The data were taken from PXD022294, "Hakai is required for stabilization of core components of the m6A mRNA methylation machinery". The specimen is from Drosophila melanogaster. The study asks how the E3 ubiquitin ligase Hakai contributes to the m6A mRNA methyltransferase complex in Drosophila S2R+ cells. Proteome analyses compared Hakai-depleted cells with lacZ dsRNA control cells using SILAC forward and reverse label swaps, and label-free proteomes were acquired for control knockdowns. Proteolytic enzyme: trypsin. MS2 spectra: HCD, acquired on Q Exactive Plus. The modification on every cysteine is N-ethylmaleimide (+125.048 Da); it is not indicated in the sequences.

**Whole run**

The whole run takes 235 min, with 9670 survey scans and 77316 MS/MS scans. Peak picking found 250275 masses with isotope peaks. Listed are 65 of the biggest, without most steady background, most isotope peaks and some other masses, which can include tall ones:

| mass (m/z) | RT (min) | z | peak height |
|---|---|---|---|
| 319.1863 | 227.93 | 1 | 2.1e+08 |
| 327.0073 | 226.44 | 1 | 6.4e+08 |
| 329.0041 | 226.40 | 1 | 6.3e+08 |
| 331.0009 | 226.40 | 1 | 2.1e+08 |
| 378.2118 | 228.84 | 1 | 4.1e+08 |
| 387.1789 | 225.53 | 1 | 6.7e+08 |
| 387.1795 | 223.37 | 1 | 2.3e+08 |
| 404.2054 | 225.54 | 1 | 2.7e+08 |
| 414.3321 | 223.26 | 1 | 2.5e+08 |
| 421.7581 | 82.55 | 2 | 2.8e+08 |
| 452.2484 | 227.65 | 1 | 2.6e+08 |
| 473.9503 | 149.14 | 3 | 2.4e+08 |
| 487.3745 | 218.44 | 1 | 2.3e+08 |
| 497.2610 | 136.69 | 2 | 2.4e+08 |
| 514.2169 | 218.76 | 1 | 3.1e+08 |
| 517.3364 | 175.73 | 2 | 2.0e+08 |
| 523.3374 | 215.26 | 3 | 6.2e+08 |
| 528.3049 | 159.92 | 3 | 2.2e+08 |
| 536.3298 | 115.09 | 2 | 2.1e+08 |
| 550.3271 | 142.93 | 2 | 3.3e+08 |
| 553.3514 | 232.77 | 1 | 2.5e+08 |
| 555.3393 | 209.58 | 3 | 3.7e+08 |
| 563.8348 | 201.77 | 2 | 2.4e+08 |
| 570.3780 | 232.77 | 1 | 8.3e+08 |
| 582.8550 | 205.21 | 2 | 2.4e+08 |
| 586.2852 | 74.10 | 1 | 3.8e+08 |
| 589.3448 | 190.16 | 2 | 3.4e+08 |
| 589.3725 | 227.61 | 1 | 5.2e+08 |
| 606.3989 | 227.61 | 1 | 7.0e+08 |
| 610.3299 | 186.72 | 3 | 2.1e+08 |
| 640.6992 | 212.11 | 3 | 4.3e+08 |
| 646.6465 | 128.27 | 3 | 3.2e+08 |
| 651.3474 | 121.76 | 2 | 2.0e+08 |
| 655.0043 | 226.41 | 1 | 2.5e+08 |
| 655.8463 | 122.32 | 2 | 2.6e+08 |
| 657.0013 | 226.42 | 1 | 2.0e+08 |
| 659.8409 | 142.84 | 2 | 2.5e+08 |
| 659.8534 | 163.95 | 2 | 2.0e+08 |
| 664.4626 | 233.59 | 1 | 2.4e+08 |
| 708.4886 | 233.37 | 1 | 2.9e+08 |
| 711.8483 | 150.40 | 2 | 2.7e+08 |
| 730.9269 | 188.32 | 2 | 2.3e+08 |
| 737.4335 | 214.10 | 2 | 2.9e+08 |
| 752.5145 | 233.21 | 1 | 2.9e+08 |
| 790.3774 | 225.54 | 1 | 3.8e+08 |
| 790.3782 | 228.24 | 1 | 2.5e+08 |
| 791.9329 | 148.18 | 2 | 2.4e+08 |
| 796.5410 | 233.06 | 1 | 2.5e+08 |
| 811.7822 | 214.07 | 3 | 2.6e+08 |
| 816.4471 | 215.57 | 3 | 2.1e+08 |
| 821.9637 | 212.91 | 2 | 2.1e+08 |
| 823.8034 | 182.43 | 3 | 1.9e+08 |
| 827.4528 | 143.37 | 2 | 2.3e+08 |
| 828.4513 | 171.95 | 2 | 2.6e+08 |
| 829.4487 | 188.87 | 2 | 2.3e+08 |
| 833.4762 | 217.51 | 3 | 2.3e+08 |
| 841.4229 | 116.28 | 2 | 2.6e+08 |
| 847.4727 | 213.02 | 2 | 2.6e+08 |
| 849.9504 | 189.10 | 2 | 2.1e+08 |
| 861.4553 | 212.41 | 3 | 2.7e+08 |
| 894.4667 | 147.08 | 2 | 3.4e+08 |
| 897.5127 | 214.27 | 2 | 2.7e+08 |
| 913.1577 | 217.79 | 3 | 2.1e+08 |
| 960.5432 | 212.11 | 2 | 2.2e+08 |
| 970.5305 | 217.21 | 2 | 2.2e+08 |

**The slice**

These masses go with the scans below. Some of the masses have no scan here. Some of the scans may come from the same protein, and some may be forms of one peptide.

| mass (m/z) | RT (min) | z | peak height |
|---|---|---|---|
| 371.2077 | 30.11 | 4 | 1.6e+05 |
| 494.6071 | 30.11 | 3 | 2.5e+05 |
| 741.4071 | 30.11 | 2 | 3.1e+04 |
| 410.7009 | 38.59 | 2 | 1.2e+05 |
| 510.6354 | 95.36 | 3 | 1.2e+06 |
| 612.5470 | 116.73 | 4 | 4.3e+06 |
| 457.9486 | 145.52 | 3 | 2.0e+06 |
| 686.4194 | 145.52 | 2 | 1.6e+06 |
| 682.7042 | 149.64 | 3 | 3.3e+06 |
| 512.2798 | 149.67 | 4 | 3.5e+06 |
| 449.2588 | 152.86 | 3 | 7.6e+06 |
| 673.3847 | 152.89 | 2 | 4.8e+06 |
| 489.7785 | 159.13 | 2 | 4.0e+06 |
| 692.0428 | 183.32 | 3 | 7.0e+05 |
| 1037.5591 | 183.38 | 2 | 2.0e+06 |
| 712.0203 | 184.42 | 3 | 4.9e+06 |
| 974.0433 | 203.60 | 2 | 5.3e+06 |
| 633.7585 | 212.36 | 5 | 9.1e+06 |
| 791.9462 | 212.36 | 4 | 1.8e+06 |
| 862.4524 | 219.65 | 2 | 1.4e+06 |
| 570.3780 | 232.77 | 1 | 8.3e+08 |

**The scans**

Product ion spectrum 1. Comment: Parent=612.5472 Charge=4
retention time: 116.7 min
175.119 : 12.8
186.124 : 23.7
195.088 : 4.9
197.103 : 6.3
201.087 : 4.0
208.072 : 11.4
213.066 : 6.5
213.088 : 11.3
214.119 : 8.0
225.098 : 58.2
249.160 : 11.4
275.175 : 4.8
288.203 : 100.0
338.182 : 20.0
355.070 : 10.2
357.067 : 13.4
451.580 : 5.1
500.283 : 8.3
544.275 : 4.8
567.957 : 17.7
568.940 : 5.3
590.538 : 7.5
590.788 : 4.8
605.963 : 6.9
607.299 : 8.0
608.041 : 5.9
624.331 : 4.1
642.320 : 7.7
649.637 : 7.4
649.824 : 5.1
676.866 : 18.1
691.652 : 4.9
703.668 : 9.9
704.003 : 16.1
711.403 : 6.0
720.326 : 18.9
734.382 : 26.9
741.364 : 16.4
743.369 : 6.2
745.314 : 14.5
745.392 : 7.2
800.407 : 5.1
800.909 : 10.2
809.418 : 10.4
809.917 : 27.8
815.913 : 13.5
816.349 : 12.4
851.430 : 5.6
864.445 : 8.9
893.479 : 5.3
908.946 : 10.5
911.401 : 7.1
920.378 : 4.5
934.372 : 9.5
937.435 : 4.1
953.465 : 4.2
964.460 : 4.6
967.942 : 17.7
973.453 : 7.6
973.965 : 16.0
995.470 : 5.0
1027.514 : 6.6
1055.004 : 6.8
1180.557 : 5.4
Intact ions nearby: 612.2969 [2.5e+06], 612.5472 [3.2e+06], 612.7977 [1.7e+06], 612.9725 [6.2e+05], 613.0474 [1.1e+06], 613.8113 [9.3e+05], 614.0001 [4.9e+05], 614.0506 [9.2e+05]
Call: SHLYEDAYDKLRPDNEPDLR with an M+1 precursor (confident, 99%)
From: Ubiquitin-protein ligase E3C (Dmel\CG3356, Q9W196)
Fragment matches:
* 288.20 = y2
* 225.10 = b2
* 734.38 = y12++
* 338.18 = b3
* 720.33 = b18+++
* 676.87 = y11++
* 567.96 = y14+++
* 741.36 = y18+++
* 704.00 = y17+++ M+1
* 745.31 = b6
* 815.91 = y13++
* 175.12 = y1
* 816.35 = b7
* 213.09 = internal PD
* 908.95 = y15++
* 703.67 = y17+++
* 500.28 = y4
* 590.54 = y19++++
* 649.64 = b16+++
* 1055.00 = y17++
* 197.10 = a2
* 743.37 = y6
* 608.04 = precursor-NH3++++
* 851.43 = y14++
* 451.58 = y11+++
* 590.79 = y19++++ M+1
* 544.28 = y13+++
* 964.46 = y16-H2O++
* 937.44 = y8-H2O

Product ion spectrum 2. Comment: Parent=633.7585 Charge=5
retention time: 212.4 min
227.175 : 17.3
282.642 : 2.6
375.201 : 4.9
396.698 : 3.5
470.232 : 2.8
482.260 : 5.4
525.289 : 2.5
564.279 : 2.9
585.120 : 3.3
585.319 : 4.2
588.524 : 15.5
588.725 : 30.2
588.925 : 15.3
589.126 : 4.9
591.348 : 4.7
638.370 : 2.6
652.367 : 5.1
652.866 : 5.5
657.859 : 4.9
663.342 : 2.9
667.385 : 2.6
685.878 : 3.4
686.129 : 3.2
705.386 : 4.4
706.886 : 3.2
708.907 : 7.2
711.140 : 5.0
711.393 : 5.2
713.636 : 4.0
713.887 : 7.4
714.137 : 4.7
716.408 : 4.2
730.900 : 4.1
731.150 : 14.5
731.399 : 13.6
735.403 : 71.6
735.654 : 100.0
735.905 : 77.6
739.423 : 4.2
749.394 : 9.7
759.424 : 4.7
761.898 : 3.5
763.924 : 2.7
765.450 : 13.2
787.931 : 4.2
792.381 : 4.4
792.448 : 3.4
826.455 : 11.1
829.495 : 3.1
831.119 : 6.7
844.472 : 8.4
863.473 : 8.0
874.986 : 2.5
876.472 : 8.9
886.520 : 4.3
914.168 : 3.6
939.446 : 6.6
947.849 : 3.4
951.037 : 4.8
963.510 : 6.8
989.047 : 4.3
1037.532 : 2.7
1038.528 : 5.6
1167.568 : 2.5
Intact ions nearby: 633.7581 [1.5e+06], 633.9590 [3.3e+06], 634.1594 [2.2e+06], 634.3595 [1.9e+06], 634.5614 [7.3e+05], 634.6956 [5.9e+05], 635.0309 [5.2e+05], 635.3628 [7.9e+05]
Call: LLPTLHDVEFVENKLLLQVHSTINHVR (confident, 99%)
From: Ubiquitin-protein ligase E3C (Dmel\CG3356, Q9W196)
Fragment matches:
* 588.73 = y25^5 M+1
* 227.18 = b2
* 588.52 = y25^5
* 588.93 = y25^5 M+2
* 765.45 = y13++
* 826.46 = y7
* 876.47 = y22+++
* 708.91 = y12++
* 963.51 = y8
* 652.87 = y11++ M+1
* 482.26 = y8++
* 652.37 = y11++
* 589.13 = y25^5 M+3
* 951.04 = y16++
* 759.42 = y19+++
* 591.35 = y15+++
* 886.52 = y15++
* 716.41 = y18+++
* 739.42 = y6
* 914.17 = y23+++
* 947.85 = y24+++
* 792.45 = y20+++
* 829.50 = y14++
* 663.34 = internal PTLHDV
* 564.28 = internal PTLHD
* 638.37 = y5
* 667.39 = y17+++
* 874.99 = b15++
* 525.29 = y4

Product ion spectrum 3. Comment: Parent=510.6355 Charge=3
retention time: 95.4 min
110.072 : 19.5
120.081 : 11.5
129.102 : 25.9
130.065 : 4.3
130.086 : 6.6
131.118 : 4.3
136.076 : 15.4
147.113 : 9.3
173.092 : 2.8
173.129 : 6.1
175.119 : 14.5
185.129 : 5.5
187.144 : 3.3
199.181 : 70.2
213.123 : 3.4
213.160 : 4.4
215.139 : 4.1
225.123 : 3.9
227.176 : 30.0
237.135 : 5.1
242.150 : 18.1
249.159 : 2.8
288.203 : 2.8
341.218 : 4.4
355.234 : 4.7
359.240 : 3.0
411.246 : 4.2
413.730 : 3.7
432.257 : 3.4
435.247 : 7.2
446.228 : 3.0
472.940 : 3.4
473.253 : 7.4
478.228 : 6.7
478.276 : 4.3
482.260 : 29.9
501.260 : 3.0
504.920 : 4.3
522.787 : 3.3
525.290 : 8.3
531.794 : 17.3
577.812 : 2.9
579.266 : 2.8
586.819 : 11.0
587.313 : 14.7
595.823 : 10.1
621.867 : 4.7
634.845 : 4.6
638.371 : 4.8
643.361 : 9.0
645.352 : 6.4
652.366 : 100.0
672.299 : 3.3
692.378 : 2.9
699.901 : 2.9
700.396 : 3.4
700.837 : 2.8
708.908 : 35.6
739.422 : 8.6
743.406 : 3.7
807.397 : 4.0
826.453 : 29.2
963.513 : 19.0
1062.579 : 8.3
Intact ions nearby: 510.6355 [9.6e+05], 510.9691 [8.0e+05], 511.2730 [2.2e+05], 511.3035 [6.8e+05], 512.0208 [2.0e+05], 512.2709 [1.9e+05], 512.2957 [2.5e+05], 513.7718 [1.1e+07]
Relative to scan 2, this peptide measures about 1634.87 Da lighter. Recurring here: that scan's y4, y5, y6, y7, y8, y8++, y11++ and y12++.
Call: LLLQVHSTINHVR (confident, 99%)
From: Ubiquitin-protein ligase E3C (Dmel\CG3356, Q9W196)
Fragment matches:
* 652.37 = y11++
* 199.18 = a2
* 708.91 = y12++
* 227.18 = b2
* 482.26 = y8++
* 826.45 = y7
* 110.07 = imm(H)
* 963.51 = y8
* 242.15 = internal LQ
* 531.79 = y9++
* 587.31 = y10-NH3++
* 175.12 = y1
* 586.82 = y10-H2O++
* 595.82 = y10++
* 643.36 = y11-H2O++
* 739.42 = y6
* 1062.58 = y9
* 525.29 = y4
* 473.25 = y8-H2O++
* 435.25 = y11+++
* 237.14 = internal VH
* 638.37 = y5
* 355.23 = internal LLQ
* 341.22 = internal LQV
* 478.28 = internal LQVH
* 411.25 = y3
* 215.14 = internal TI
* 413.73 = y7++
* 472.94 = y12+++
* 700.40 = y12-NH3++
* 187.14 = internal TI-CO
* 522.79 = y9-H2O++
* 699.90 = y12-H2O++

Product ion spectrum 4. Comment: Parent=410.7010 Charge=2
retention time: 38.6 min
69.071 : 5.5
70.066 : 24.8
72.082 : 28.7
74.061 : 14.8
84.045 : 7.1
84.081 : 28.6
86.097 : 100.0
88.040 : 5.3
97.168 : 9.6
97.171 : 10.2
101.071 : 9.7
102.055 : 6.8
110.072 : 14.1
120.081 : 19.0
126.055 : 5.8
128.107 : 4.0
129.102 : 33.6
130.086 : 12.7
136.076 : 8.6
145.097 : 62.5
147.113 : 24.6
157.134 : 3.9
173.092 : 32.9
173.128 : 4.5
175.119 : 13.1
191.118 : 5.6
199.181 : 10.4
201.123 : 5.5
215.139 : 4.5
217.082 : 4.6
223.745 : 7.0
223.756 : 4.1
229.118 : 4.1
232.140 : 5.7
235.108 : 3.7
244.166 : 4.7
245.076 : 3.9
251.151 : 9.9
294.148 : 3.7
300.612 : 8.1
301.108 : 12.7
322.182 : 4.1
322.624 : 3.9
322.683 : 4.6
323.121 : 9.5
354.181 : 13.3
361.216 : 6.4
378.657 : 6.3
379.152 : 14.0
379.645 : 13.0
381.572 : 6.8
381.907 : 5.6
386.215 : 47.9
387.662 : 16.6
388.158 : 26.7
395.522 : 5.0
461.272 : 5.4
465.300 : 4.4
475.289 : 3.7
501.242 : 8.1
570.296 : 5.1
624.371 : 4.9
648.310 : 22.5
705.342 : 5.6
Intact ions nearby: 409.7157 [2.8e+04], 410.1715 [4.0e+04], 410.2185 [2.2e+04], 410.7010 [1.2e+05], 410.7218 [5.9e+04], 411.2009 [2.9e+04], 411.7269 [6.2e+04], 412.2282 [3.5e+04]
Call: TAFDPNR (probable, 90%)
From: Ubiquitin-protein ligase E3C (Dmel\CG3356, Q9W196)
Fragment matches:
* 145.10 = a2
* 386.22 = y3
* 173.09 = b2
* 70.07 = imm(P)
* 648.31 = y5
* 120.08 = imm(F)
* 74.06 = a1
* 175.12 = y1
* 501.24 = y4
* 88.04 = imm(D)

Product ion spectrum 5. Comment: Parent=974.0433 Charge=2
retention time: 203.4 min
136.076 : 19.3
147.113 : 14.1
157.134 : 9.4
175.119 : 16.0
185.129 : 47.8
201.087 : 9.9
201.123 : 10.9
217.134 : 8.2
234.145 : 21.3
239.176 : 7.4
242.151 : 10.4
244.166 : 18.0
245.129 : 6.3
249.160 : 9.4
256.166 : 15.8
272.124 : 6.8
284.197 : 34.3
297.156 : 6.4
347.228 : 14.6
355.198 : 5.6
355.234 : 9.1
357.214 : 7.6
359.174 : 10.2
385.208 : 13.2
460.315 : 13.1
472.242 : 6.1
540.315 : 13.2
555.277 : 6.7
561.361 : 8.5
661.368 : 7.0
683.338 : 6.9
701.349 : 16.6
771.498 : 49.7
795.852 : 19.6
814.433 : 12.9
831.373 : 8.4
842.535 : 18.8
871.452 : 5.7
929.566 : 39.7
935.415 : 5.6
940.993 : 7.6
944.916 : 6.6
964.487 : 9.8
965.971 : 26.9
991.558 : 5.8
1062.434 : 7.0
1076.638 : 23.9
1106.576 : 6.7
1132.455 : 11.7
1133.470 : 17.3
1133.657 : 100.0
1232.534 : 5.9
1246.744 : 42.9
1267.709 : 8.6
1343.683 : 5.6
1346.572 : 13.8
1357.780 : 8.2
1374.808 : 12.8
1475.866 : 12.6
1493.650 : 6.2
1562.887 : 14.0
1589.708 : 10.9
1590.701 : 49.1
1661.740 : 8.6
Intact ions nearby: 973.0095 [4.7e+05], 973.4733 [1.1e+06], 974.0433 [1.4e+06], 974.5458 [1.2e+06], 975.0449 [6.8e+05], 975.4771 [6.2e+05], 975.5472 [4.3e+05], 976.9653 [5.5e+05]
Call: LAAESTQLGFSAPLTLISK (confident, 99%)
From: Ubiquitin-protein ligase E3C (Dmel\CG3356, Q9W196)
Fragment matches:
* 1133.66 = y11
* 771.50 = y7
* 185.13 = b2
* 1246.74 = y12
* 929.57 = y9
* 1076.64 = y10
* 234.15 = y2
* 842.54 = y8
* 701.35 = b7
* 256.17 = b3
* 347.23 = y3
* 147.11 = y1
* 1562.89 = y15
* 385.21 = b4
* 460.32 = y4
* 814.43 = b8
* 1374.81 = y13
* 201.12 = internal IS
* 242.15 = internal QL
* 201.09 = internal AE
* 157.13 = a2
* 561.36 = y5
* 1357.78 = y13-NH3
* 357.21 = a4
* 683.34 = b7-H2O
* 272.12 = internal AAE
* 555.28 = b6-H2O
* 472.24 = b5
* 871.45 = b9

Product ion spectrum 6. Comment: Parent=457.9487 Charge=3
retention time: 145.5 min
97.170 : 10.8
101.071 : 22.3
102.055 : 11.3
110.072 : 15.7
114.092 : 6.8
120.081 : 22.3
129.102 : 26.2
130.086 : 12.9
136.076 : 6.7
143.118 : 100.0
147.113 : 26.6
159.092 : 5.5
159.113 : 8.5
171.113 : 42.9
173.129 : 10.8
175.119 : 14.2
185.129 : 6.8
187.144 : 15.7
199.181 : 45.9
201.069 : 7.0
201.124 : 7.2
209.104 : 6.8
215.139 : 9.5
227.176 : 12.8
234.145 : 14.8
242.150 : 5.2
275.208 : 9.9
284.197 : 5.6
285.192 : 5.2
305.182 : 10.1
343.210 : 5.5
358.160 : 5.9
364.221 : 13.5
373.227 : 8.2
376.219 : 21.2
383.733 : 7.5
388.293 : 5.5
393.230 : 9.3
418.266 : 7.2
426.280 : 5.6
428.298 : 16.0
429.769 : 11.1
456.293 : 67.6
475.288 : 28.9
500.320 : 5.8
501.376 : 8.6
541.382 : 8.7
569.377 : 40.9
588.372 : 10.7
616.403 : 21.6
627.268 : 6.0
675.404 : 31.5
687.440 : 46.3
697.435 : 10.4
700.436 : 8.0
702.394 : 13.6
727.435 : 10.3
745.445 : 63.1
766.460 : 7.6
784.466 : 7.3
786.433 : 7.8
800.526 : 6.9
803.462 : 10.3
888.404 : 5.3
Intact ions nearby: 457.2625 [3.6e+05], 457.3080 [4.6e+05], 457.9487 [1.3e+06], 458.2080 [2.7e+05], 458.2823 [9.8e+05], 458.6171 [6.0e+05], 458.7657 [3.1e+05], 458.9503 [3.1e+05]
Call: RVSILQSLVAASK (confident, 99%)
From: Ubiquitin-protein ligase E3C (Dmel\CG3356, Q9W196)
Fragment matches:
* 456.29 = b4
* 569.38 = b5
* 675.40 = y7
* 475.29 = y5
* 147.11 = y1
* 129.10 = y1-H2O
* 101.07 = imm(Q)
* 120.08 = b2-NH3++
* 376.22 = y4
* 428.30 = a4
* 234.15 = y2
* 130.09 = y1-NH3
* 588.37 = y6
* 697.44 = b6
* 803.46 = y8
* 305.18 = y3
* 393.23 = y8-H2O++
* 541.38 = a5
* 786.43 = y8-NH3
* 766.46 = b7-H2O
* 383.73 = b7-H2O++
* 784.47 = b7
* 284.20 = internal LVA
* 343.21 = b3
* 242.15 = internal VAA
* 285.19 = b5++

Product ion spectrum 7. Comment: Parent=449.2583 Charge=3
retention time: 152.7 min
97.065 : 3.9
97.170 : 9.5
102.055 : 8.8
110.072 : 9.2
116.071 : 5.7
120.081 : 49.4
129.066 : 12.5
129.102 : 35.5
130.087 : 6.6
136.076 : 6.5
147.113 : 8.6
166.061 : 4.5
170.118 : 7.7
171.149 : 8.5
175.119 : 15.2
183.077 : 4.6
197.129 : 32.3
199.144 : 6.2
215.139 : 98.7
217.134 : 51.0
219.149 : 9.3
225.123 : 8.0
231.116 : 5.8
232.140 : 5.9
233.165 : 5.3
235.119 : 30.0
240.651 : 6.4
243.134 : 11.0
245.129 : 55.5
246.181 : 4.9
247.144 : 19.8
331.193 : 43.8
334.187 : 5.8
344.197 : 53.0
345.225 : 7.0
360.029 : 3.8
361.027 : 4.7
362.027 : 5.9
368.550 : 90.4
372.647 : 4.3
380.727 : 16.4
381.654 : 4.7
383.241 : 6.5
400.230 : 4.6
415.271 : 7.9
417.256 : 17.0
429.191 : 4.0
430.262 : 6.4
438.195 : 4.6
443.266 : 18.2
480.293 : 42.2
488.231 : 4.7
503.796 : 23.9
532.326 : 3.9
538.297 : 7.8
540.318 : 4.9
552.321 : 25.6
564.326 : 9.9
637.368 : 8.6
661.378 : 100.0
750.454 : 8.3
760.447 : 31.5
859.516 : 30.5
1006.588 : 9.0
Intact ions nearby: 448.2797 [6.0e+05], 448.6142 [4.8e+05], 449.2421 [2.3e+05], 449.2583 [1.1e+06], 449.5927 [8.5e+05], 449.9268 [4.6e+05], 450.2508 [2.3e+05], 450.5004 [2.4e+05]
Call: EIPFVVPFNKR (confident, 99%)
From: Ubiquitin-protein ligase E3C (Dmel\CG3356, Q9W196)
Fragment matches:
* 661.38 = y5
* 215.14 = a2
* 368.55 = y9+++
* 245.13 = internal PF
* 344.20 = internal PFV
* 217.13 = internal PF-CO
* 120.08 = imm(F)
* 331.19 = y5++
* 197.13 = internal VP
* 760.45 = y6
* 859.52 = y7
* 552.32 = y9++
* 503.80 = y8++
* 247.14 = internal FV
* 443.27 = internal PFVV
* 417.26 = y3
* 380.73 = y6++
* 175.12 = y1
* 243.13 = b2
* 564.33 = y4
* 219.15 = internal FV-CO
* 1006.59 = y8
* 102.06 = a1
* 171.15 = internal VV-CO
* 225.12 = b2-H2O
* 430.26 = y7++
* 199.14 = internal VV
* 540.32 = internal PFVVP
* 400.23 = y3-NH3

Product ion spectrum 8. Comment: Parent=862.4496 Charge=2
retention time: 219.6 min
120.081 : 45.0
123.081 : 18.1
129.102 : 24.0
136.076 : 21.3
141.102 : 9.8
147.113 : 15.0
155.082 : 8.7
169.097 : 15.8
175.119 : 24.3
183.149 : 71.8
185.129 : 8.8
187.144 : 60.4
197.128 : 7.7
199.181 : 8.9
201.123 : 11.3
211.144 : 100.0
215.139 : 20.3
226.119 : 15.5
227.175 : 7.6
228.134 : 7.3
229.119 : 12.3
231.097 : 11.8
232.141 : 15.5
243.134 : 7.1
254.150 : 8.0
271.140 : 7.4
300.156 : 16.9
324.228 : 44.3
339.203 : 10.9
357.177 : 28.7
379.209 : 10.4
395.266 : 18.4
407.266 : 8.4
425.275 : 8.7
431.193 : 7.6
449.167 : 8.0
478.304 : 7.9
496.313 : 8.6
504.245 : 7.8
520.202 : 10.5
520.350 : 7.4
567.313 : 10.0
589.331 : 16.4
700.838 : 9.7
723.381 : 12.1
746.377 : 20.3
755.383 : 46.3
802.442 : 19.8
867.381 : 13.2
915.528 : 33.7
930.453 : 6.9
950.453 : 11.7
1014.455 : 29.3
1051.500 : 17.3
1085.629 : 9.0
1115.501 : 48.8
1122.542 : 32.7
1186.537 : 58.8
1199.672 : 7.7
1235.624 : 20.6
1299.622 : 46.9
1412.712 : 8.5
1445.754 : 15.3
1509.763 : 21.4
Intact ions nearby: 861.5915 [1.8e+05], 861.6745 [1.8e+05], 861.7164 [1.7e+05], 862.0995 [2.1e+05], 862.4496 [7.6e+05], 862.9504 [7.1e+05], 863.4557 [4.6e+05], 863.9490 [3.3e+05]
Call: TIPLLATFCM[Oxidation]LFGR (confident, 99%)
From: Ubiquitin-protein ligase E3C (Dmel\CG3356, Q9W196)
Fragment matches:
* 187.14 = a2
* 1186.54 = y9
* 1115.50 = y8
* 1299.62 = y10
* 755.38 = y12++
* 120.08 = imm(F)
* 324.23 = internal IPL
* 1122.54 = y9-CH4SO
* 1014.46 = y7
* 175.12 = y1
* 1509.76 = y12
* 1235.62 = y10-CH4SO
* 215.14 = b2
* 746.38 = y12-H2O++
* 395.27 = internal PLLA
* 1051.50 = y8-CH4SO
* 232.14 = y2
* 1445.75 = y12-CH4SO
* 867.38 = y6
* 723.38 = y12-CH4SO++
* 950.45 = y7-CH4SO
* 379.21 = y3
* 425.28 = b4
* 496.31 = internal PLLAT
* 1412.71 = y11
* 407.27 = b4-H2O
* 197.13 = b2-H2O
* 520.35 = b5-H2O

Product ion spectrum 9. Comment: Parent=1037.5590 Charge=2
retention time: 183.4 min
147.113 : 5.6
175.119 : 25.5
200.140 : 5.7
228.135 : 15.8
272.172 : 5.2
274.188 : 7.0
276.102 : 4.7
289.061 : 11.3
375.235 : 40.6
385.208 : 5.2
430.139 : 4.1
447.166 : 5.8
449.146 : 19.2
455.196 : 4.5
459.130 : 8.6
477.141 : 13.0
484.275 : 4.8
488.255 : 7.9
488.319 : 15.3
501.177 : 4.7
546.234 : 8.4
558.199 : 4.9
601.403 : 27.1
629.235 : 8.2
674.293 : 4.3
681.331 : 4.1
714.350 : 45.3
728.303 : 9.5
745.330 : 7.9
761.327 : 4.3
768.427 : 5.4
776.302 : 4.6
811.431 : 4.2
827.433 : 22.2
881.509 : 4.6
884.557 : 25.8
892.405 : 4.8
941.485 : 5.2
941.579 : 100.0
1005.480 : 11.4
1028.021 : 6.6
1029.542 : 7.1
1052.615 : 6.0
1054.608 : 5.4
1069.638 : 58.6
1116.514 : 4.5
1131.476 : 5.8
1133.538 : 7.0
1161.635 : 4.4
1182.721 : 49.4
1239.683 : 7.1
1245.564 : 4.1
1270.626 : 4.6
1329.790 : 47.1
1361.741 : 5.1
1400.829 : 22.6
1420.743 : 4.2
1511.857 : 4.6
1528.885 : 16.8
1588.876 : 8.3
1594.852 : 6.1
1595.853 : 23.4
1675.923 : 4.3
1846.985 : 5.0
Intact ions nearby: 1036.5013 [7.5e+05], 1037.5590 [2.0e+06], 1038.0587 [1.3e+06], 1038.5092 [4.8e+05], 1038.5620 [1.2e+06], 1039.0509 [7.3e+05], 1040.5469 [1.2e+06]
Call: VQGNM[Oxidation]QAFLQGPSVLITVR (confident, 99%)
From: Ubiquitin-protein ligase E3C (Dmel\CG3356, Q9W196)
Fragment matches:
* 941.58 = y9
* 1069.64 = y10
* 1182.72 = y11
* 1329.79 = y12
* 375.24 = y3
* 601.40 = y5
* 884.56 = y8
* 175.12 = y1
* 1400.83 = y13
* 1528.89 = y14
* 228.14 = b2
* 488.32 = y4
* 1005.48 = b9
* 728.30 = b7-NH3
* 546.23 = b5
* 745.33 = b7
* 274.19 = y2
* 1133.54 = b10
* 1052.62 = y10-NH3
* 447.17 = internal QGNM[Oxidation]
* 200.14 = a2
* 941.49 = b9-CH4SO
* 1846.99 = y17
* 892.41 = b8
* 276.10 = internal M[Oxidation]Q
* 1511.86 = y14-NH3
* 1116.51 = b10-NH3
* 674.29 = b6
* 1675.92 = y15
* 681.33 = b7-CH4SO

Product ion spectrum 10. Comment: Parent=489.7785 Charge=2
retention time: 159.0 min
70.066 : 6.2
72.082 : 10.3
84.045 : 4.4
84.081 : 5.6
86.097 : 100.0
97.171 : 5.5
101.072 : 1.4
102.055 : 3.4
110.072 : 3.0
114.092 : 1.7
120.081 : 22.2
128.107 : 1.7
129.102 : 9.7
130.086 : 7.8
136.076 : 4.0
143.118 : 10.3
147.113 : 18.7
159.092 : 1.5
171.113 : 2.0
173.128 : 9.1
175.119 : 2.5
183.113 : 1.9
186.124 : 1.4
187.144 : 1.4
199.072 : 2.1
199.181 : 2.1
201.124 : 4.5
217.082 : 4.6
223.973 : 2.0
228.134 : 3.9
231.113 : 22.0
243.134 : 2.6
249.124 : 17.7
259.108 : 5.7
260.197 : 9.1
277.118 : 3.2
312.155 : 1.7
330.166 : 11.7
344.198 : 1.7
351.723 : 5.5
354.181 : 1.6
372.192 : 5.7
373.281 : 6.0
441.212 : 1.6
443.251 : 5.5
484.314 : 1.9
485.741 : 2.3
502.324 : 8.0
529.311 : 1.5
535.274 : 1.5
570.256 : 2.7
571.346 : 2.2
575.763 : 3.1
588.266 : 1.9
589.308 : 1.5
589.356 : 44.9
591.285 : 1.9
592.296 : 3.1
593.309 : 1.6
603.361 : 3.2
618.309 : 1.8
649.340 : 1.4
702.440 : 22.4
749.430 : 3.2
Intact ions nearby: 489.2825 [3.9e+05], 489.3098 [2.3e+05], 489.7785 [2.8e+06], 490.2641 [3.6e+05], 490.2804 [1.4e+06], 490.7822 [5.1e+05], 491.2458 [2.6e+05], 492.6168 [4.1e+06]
Call: EFLSELIK (confident, 99%)
From: Ubiquitin-protein ligase E3C (Dmel\CG3356, Q9W196)
Fragment matches:
* 86.10 = imm(L/I)
* 589.36 = y5
* 702.44 = y6
* 120.08 = imm(F)
* 147.11 = y1
* 249.12 = a2
* 330.17 = internal LSE
* 129.10 = y1-H2O
* 173.13 = internal LS-CO
* 260.20 = y2
* 502.32 = y4
* 130.09 = y1-NH3
* 373.28 = y3
* 259.11 = b2-H2O
* 372.19 = b3-H2O
* 84.08 = imm(K-NH3)
* 443.25 = internal LSEL
* 351.72 = y6++
* 217.08 = internal SE
* 201.12 = internal LS
* 84.05 = imm(E-H2O)
* 102.06 = a1
* 277.12 = b2
* 243.13 = internal EL
* 571.35 = y5-H2O
* 199.07 = internal SE-H2O
* 484.31 = y4-H2O
* 183.11 = internal LS-H2O
* 588.27 = b5-H2O
* 312.16 = internal LSE-H2O

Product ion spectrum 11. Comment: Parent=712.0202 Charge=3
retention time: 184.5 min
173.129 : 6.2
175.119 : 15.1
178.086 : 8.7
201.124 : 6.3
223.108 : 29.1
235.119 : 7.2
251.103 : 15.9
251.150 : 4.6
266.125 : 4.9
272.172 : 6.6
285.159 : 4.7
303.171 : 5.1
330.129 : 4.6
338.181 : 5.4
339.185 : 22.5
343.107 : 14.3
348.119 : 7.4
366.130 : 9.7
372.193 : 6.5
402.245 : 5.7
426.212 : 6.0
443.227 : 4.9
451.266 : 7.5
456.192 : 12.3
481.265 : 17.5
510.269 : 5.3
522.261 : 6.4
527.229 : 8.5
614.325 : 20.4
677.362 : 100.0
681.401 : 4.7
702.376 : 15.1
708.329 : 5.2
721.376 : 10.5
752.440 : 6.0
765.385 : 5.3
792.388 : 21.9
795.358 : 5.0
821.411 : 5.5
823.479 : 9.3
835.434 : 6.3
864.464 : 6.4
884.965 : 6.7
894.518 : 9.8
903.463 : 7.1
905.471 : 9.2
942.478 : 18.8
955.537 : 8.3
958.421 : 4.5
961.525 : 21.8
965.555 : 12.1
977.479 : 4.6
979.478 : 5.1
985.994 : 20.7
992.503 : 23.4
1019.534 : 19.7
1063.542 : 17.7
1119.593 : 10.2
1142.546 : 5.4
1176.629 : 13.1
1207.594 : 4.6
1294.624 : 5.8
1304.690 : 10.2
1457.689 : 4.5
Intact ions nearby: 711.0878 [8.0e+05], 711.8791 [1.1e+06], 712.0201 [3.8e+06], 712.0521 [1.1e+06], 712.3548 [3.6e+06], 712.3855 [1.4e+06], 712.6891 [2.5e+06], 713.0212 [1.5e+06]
Call: YSDVDIHQLASLDPELYR (confident, 99%)
From: Ubiquitin-protein ligase E3C (Dmel\CG3356, Q9W196)
Fragment matches:
* 677.36 = y5
* 223.11 = a2
* 992.50 = y8
* 339.19 = y5++
* 792.39 = y6
* 985.99 = y17++
* 942.48 = y16++
* 1063.54 = y9
* 251.10 = b2
* 175.12 = y1
* 1176.63 = y10
* 721.38 = y12++
* 1304.69 = y11
* 366.13 = b3
* 905.47 = y7
* 451.27 = y3
* 348.12 = b3-H2O
* 884.97 = y15++
* 835.43 = y14++
* 201.12 = internal SL
* 173.13 = internal SL-CO
* 338.18 = y2
* 1142.55 = b10
* 266.13 = internal HQ
* 977.48 = y17-NH3++
* 330.13 = internal DVD
* 251.15 = internal IH
* 958.42 = b8
* 1457.69 = b13
Probable co-eluting peptide: CNLAAAAAALAAHK, charge 2, m/z 710.87; its peaks: b2 343.11, b3 456.19, b4 527.23, y7 681.40, y8 752.44, y9 823.48, y10 894.52, y11 965.56

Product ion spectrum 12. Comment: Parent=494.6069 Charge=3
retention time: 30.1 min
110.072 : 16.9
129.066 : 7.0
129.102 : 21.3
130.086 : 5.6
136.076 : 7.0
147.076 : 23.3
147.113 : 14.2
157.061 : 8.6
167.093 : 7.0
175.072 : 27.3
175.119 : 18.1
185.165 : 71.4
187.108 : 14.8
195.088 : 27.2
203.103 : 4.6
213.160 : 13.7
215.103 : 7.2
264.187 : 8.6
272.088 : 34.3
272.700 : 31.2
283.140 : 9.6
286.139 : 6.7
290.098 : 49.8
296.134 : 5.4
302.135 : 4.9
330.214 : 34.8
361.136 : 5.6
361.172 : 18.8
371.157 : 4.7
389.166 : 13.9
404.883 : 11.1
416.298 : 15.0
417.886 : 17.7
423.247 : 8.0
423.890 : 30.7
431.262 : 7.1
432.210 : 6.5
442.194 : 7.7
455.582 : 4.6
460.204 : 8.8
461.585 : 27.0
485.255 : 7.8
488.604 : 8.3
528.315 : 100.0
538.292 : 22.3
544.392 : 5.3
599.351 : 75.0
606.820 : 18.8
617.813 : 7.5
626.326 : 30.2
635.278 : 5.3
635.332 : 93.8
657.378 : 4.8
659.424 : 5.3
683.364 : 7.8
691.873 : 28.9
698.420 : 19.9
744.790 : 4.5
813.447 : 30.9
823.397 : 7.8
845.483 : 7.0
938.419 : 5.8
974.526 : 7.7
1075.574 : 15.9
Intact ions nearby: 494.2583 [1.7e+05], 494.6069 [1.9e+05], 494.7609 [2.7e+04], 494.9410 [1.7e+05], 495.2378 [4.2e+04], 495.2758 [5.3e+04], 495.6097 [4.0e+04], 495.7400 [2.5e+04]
Call: VLGHTEADDKKLR (confident, 99%)
From: Ubiquitin-protein ligase E3C (Dmel\CG3356, Q9W196)
Fragment matches:
* 635.33 = y11++
* 185.17 = a2
* 330.21 = y5++
* 272.70 = y4++
* 423.89 = y11+++
* 626.33 = y11-H2O++
* 691.87 = y12++
* 195.09 = internal GH
* 461.59 = y12+++
* 538.29 = y9++
* 606.82 = y10++
* 175.12 = y1
* 110.07 = imm(H)
* 1075.57 = y9
* 416.30 = y3
* 213.16 = b2
* 404.88 = y10+++
* 264.19 = y4-NH3++
* 488.60 = precursor-H2O+++
* 423.25 = y7++
* 683.36 = y12-NH3++
* 823.40 = b8
* 974.53 = y8
* 167.09 = internal GH-CO
* 845.48 = y7
* 938.42 = b9
* 296.13 = internal GHT
* 659.42 = y5
* 544.39 = y4
* 302.14 = internal TEA

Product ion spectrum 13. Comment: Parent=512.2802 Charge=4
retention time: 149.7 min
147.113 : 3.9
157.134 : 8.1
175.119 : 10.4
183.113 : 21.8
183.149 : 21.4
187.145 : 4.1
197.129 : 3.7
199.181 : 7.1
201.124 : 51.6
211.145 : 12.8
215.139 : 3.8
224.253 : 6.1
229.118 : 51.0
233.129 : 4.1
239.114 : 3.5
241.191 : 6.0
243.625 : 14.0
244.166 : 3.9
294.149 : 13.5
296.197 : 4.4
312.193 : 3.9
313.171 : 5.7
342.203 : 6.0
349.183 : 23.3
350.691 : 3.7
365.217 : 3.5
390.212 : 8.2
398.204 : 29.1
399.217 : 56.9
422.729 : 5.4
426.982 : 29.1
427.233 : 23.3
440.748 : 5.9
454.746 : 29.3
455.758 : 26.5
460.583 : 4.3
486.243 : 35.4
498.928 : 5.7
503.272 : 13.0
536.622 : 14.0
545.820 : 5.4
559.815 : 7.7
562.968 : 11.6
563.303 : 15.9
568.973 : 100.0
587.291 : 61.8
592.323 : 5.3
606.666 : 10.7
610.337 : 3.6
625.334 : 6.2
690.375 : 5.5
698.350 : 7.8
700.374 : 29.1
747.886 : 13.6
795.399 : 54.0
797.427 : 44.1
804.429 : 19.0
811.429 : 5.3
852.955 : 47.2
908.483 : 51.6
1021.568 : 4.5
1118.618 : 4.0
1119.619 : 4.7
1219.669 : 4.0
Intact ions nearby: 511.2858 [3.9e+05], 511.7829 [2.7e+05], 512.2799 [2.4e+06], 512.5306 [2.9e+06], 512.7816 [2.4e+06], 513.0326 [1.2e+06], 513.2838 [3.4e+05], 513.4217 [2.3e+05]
Call: LDLPLDRPTDLPLTHSSR (confident, 99%)
From: Ubiquitin-protein ligase E3C (Dmel\CG3356, Q9W196)
Fragment matches:
* 568.97 = y15+++
* 587.29 = y5
* 399.22 = y7++
* 201.12 = a2
* 229.12 = b2
* 852.96 = y15++
* 797.43 = y7
* 486.24 = y4
* 700.37 = y6
* 426.98 = y15++++
* 455.76 = y8++
* 349.18 = y3
* 427.23 = y15++++ M+1
* 183.15 = internal LP-CO
* 804.43 = y14++
* 243.63 = y4++
* 536.62 = y14+++
* 747.89 = y13++
* 294.15 = y5++
* 211.15 = internal LP
* 606.67 = y16+++
* 175.12 = y1
* 390.21 = y7-H2O++
* 342.20 = b3
* 498.93 = y13+++
* 690.38 = y12++
* 1021.57 = b9
* 460.58 = y12+++
* 187.15 = internal LT-CO
* 312.19 = internal PLT
* 215.14 = internal LT
* 350.69 = y6++
* 197.13 = internal LT-H2O
* 239.11 = internal TH

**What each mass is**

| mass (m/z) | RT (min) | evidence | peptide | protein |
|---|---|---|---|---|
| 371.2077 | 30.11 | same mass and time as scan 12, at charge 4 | VLGHTEADDKKLR | Ubiquitin-protein ligase E3C (Q9W196) |
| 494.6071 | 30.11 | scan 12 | VLGHTEADDKKLR | Ubiquitin-protein ligase E3C (Q9W196) |
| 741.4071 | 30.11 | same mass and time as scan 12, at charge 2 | VLGHTEADDKKLR | Ubiquitin-protein ligase E3C (Q9W196) |
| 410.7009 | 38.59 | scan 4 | TAFDPNR | Ubiquitin-protein ligase E3C (Q9W196) |
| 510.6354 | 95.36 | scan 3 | LLLQVHSTINHVR | Ubiquitin-protein ligase E3C (Q9W196) |
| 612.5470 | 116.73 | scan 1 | SHLYEDAYDKLRPDNEPDLR with an M+1 precursor | Ubiquitin-protein ligase E3C (Q9W196) |
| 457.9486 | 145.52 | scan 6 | RVSILQSLVAASK | Ubiquitin-protein ligase E3C (Q9W196) |
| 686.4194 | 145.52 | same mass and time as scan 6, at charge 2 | RVSILQSLVAASK | Ubiquitin-protein ligase E3C (Q9W196) |
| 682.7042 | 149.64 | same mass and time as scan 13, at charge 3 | LDLPLDRPTDLPLTHSSR | Ubiquitin-protein ligase E3C (Q9W196) |
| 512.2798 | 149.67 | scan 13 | LDLPLDRPTDLPLTHSSR | Ubiquitin-protein ligase E3C (Q9W196) |
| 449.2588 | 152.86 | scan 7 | EIPFVVPFNKR | Ubiquitin-protein ligase E3C (Q9W196) |
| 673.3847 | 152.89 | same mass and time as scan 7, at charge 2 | EIPFVVPFNKR | Ubiquitin-protein ligase E3C (Q9W196) |
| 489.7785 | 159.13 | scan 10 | EFLSELIK | Ubiquitin-protein ligase E3C (Q9W196) |
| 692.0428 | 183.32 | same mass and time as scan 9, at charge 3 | VQGNM[Oxidation]QAFLQGPSVLITVR | Ubiquitin-protein ligase E3C (Q9W196) |
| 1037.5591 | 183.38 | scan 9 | VQGNM[Oxidation]QAFLQGPSVLITVR | Ubiquitin-protein ligase E3C (Q9W196) |
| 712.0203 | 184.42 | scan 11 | YSDVDIHQLASLDPELYR | Ubiquitin-protein ligase E3C (Q9W196) |
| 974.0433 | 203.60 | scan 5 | LAAESTQLGFSAPLTLISK | Ubiquitin-protein ligase E3C (Q9W196) |
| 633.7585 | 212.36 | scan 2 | LLPTLHDVEFVENKLLLQVHSTINHVR | Ubiquitin-protein ligase E3C (Q9W196) |
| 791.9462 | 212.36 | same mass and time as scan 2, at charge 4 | LLPTLHDVEFVENKLLLQVHSTINHVR | Ubiquitin-protein ligase E3C (Q9W196) |
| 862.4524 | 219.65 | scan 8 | TIPLLATFCM[Oxidation]LFGR | Ubiquitin-protein ligase E3C (Q9W196) |
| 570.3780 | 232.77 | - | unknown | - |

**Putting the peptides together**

- Scans 1, 2, 3, 4, 5, 6, 7, 8, 9, 10, 11, 12 and 13: 13 peptides of Ubiquitin-protein ligase E3C (Dmel\CG3356, Q9W196). These scans cover residues 509-527, 539-579, 620-632, 672-689, 726-748, 751-769, 771-790, 816-830 and 891-908 of its 1122 residues.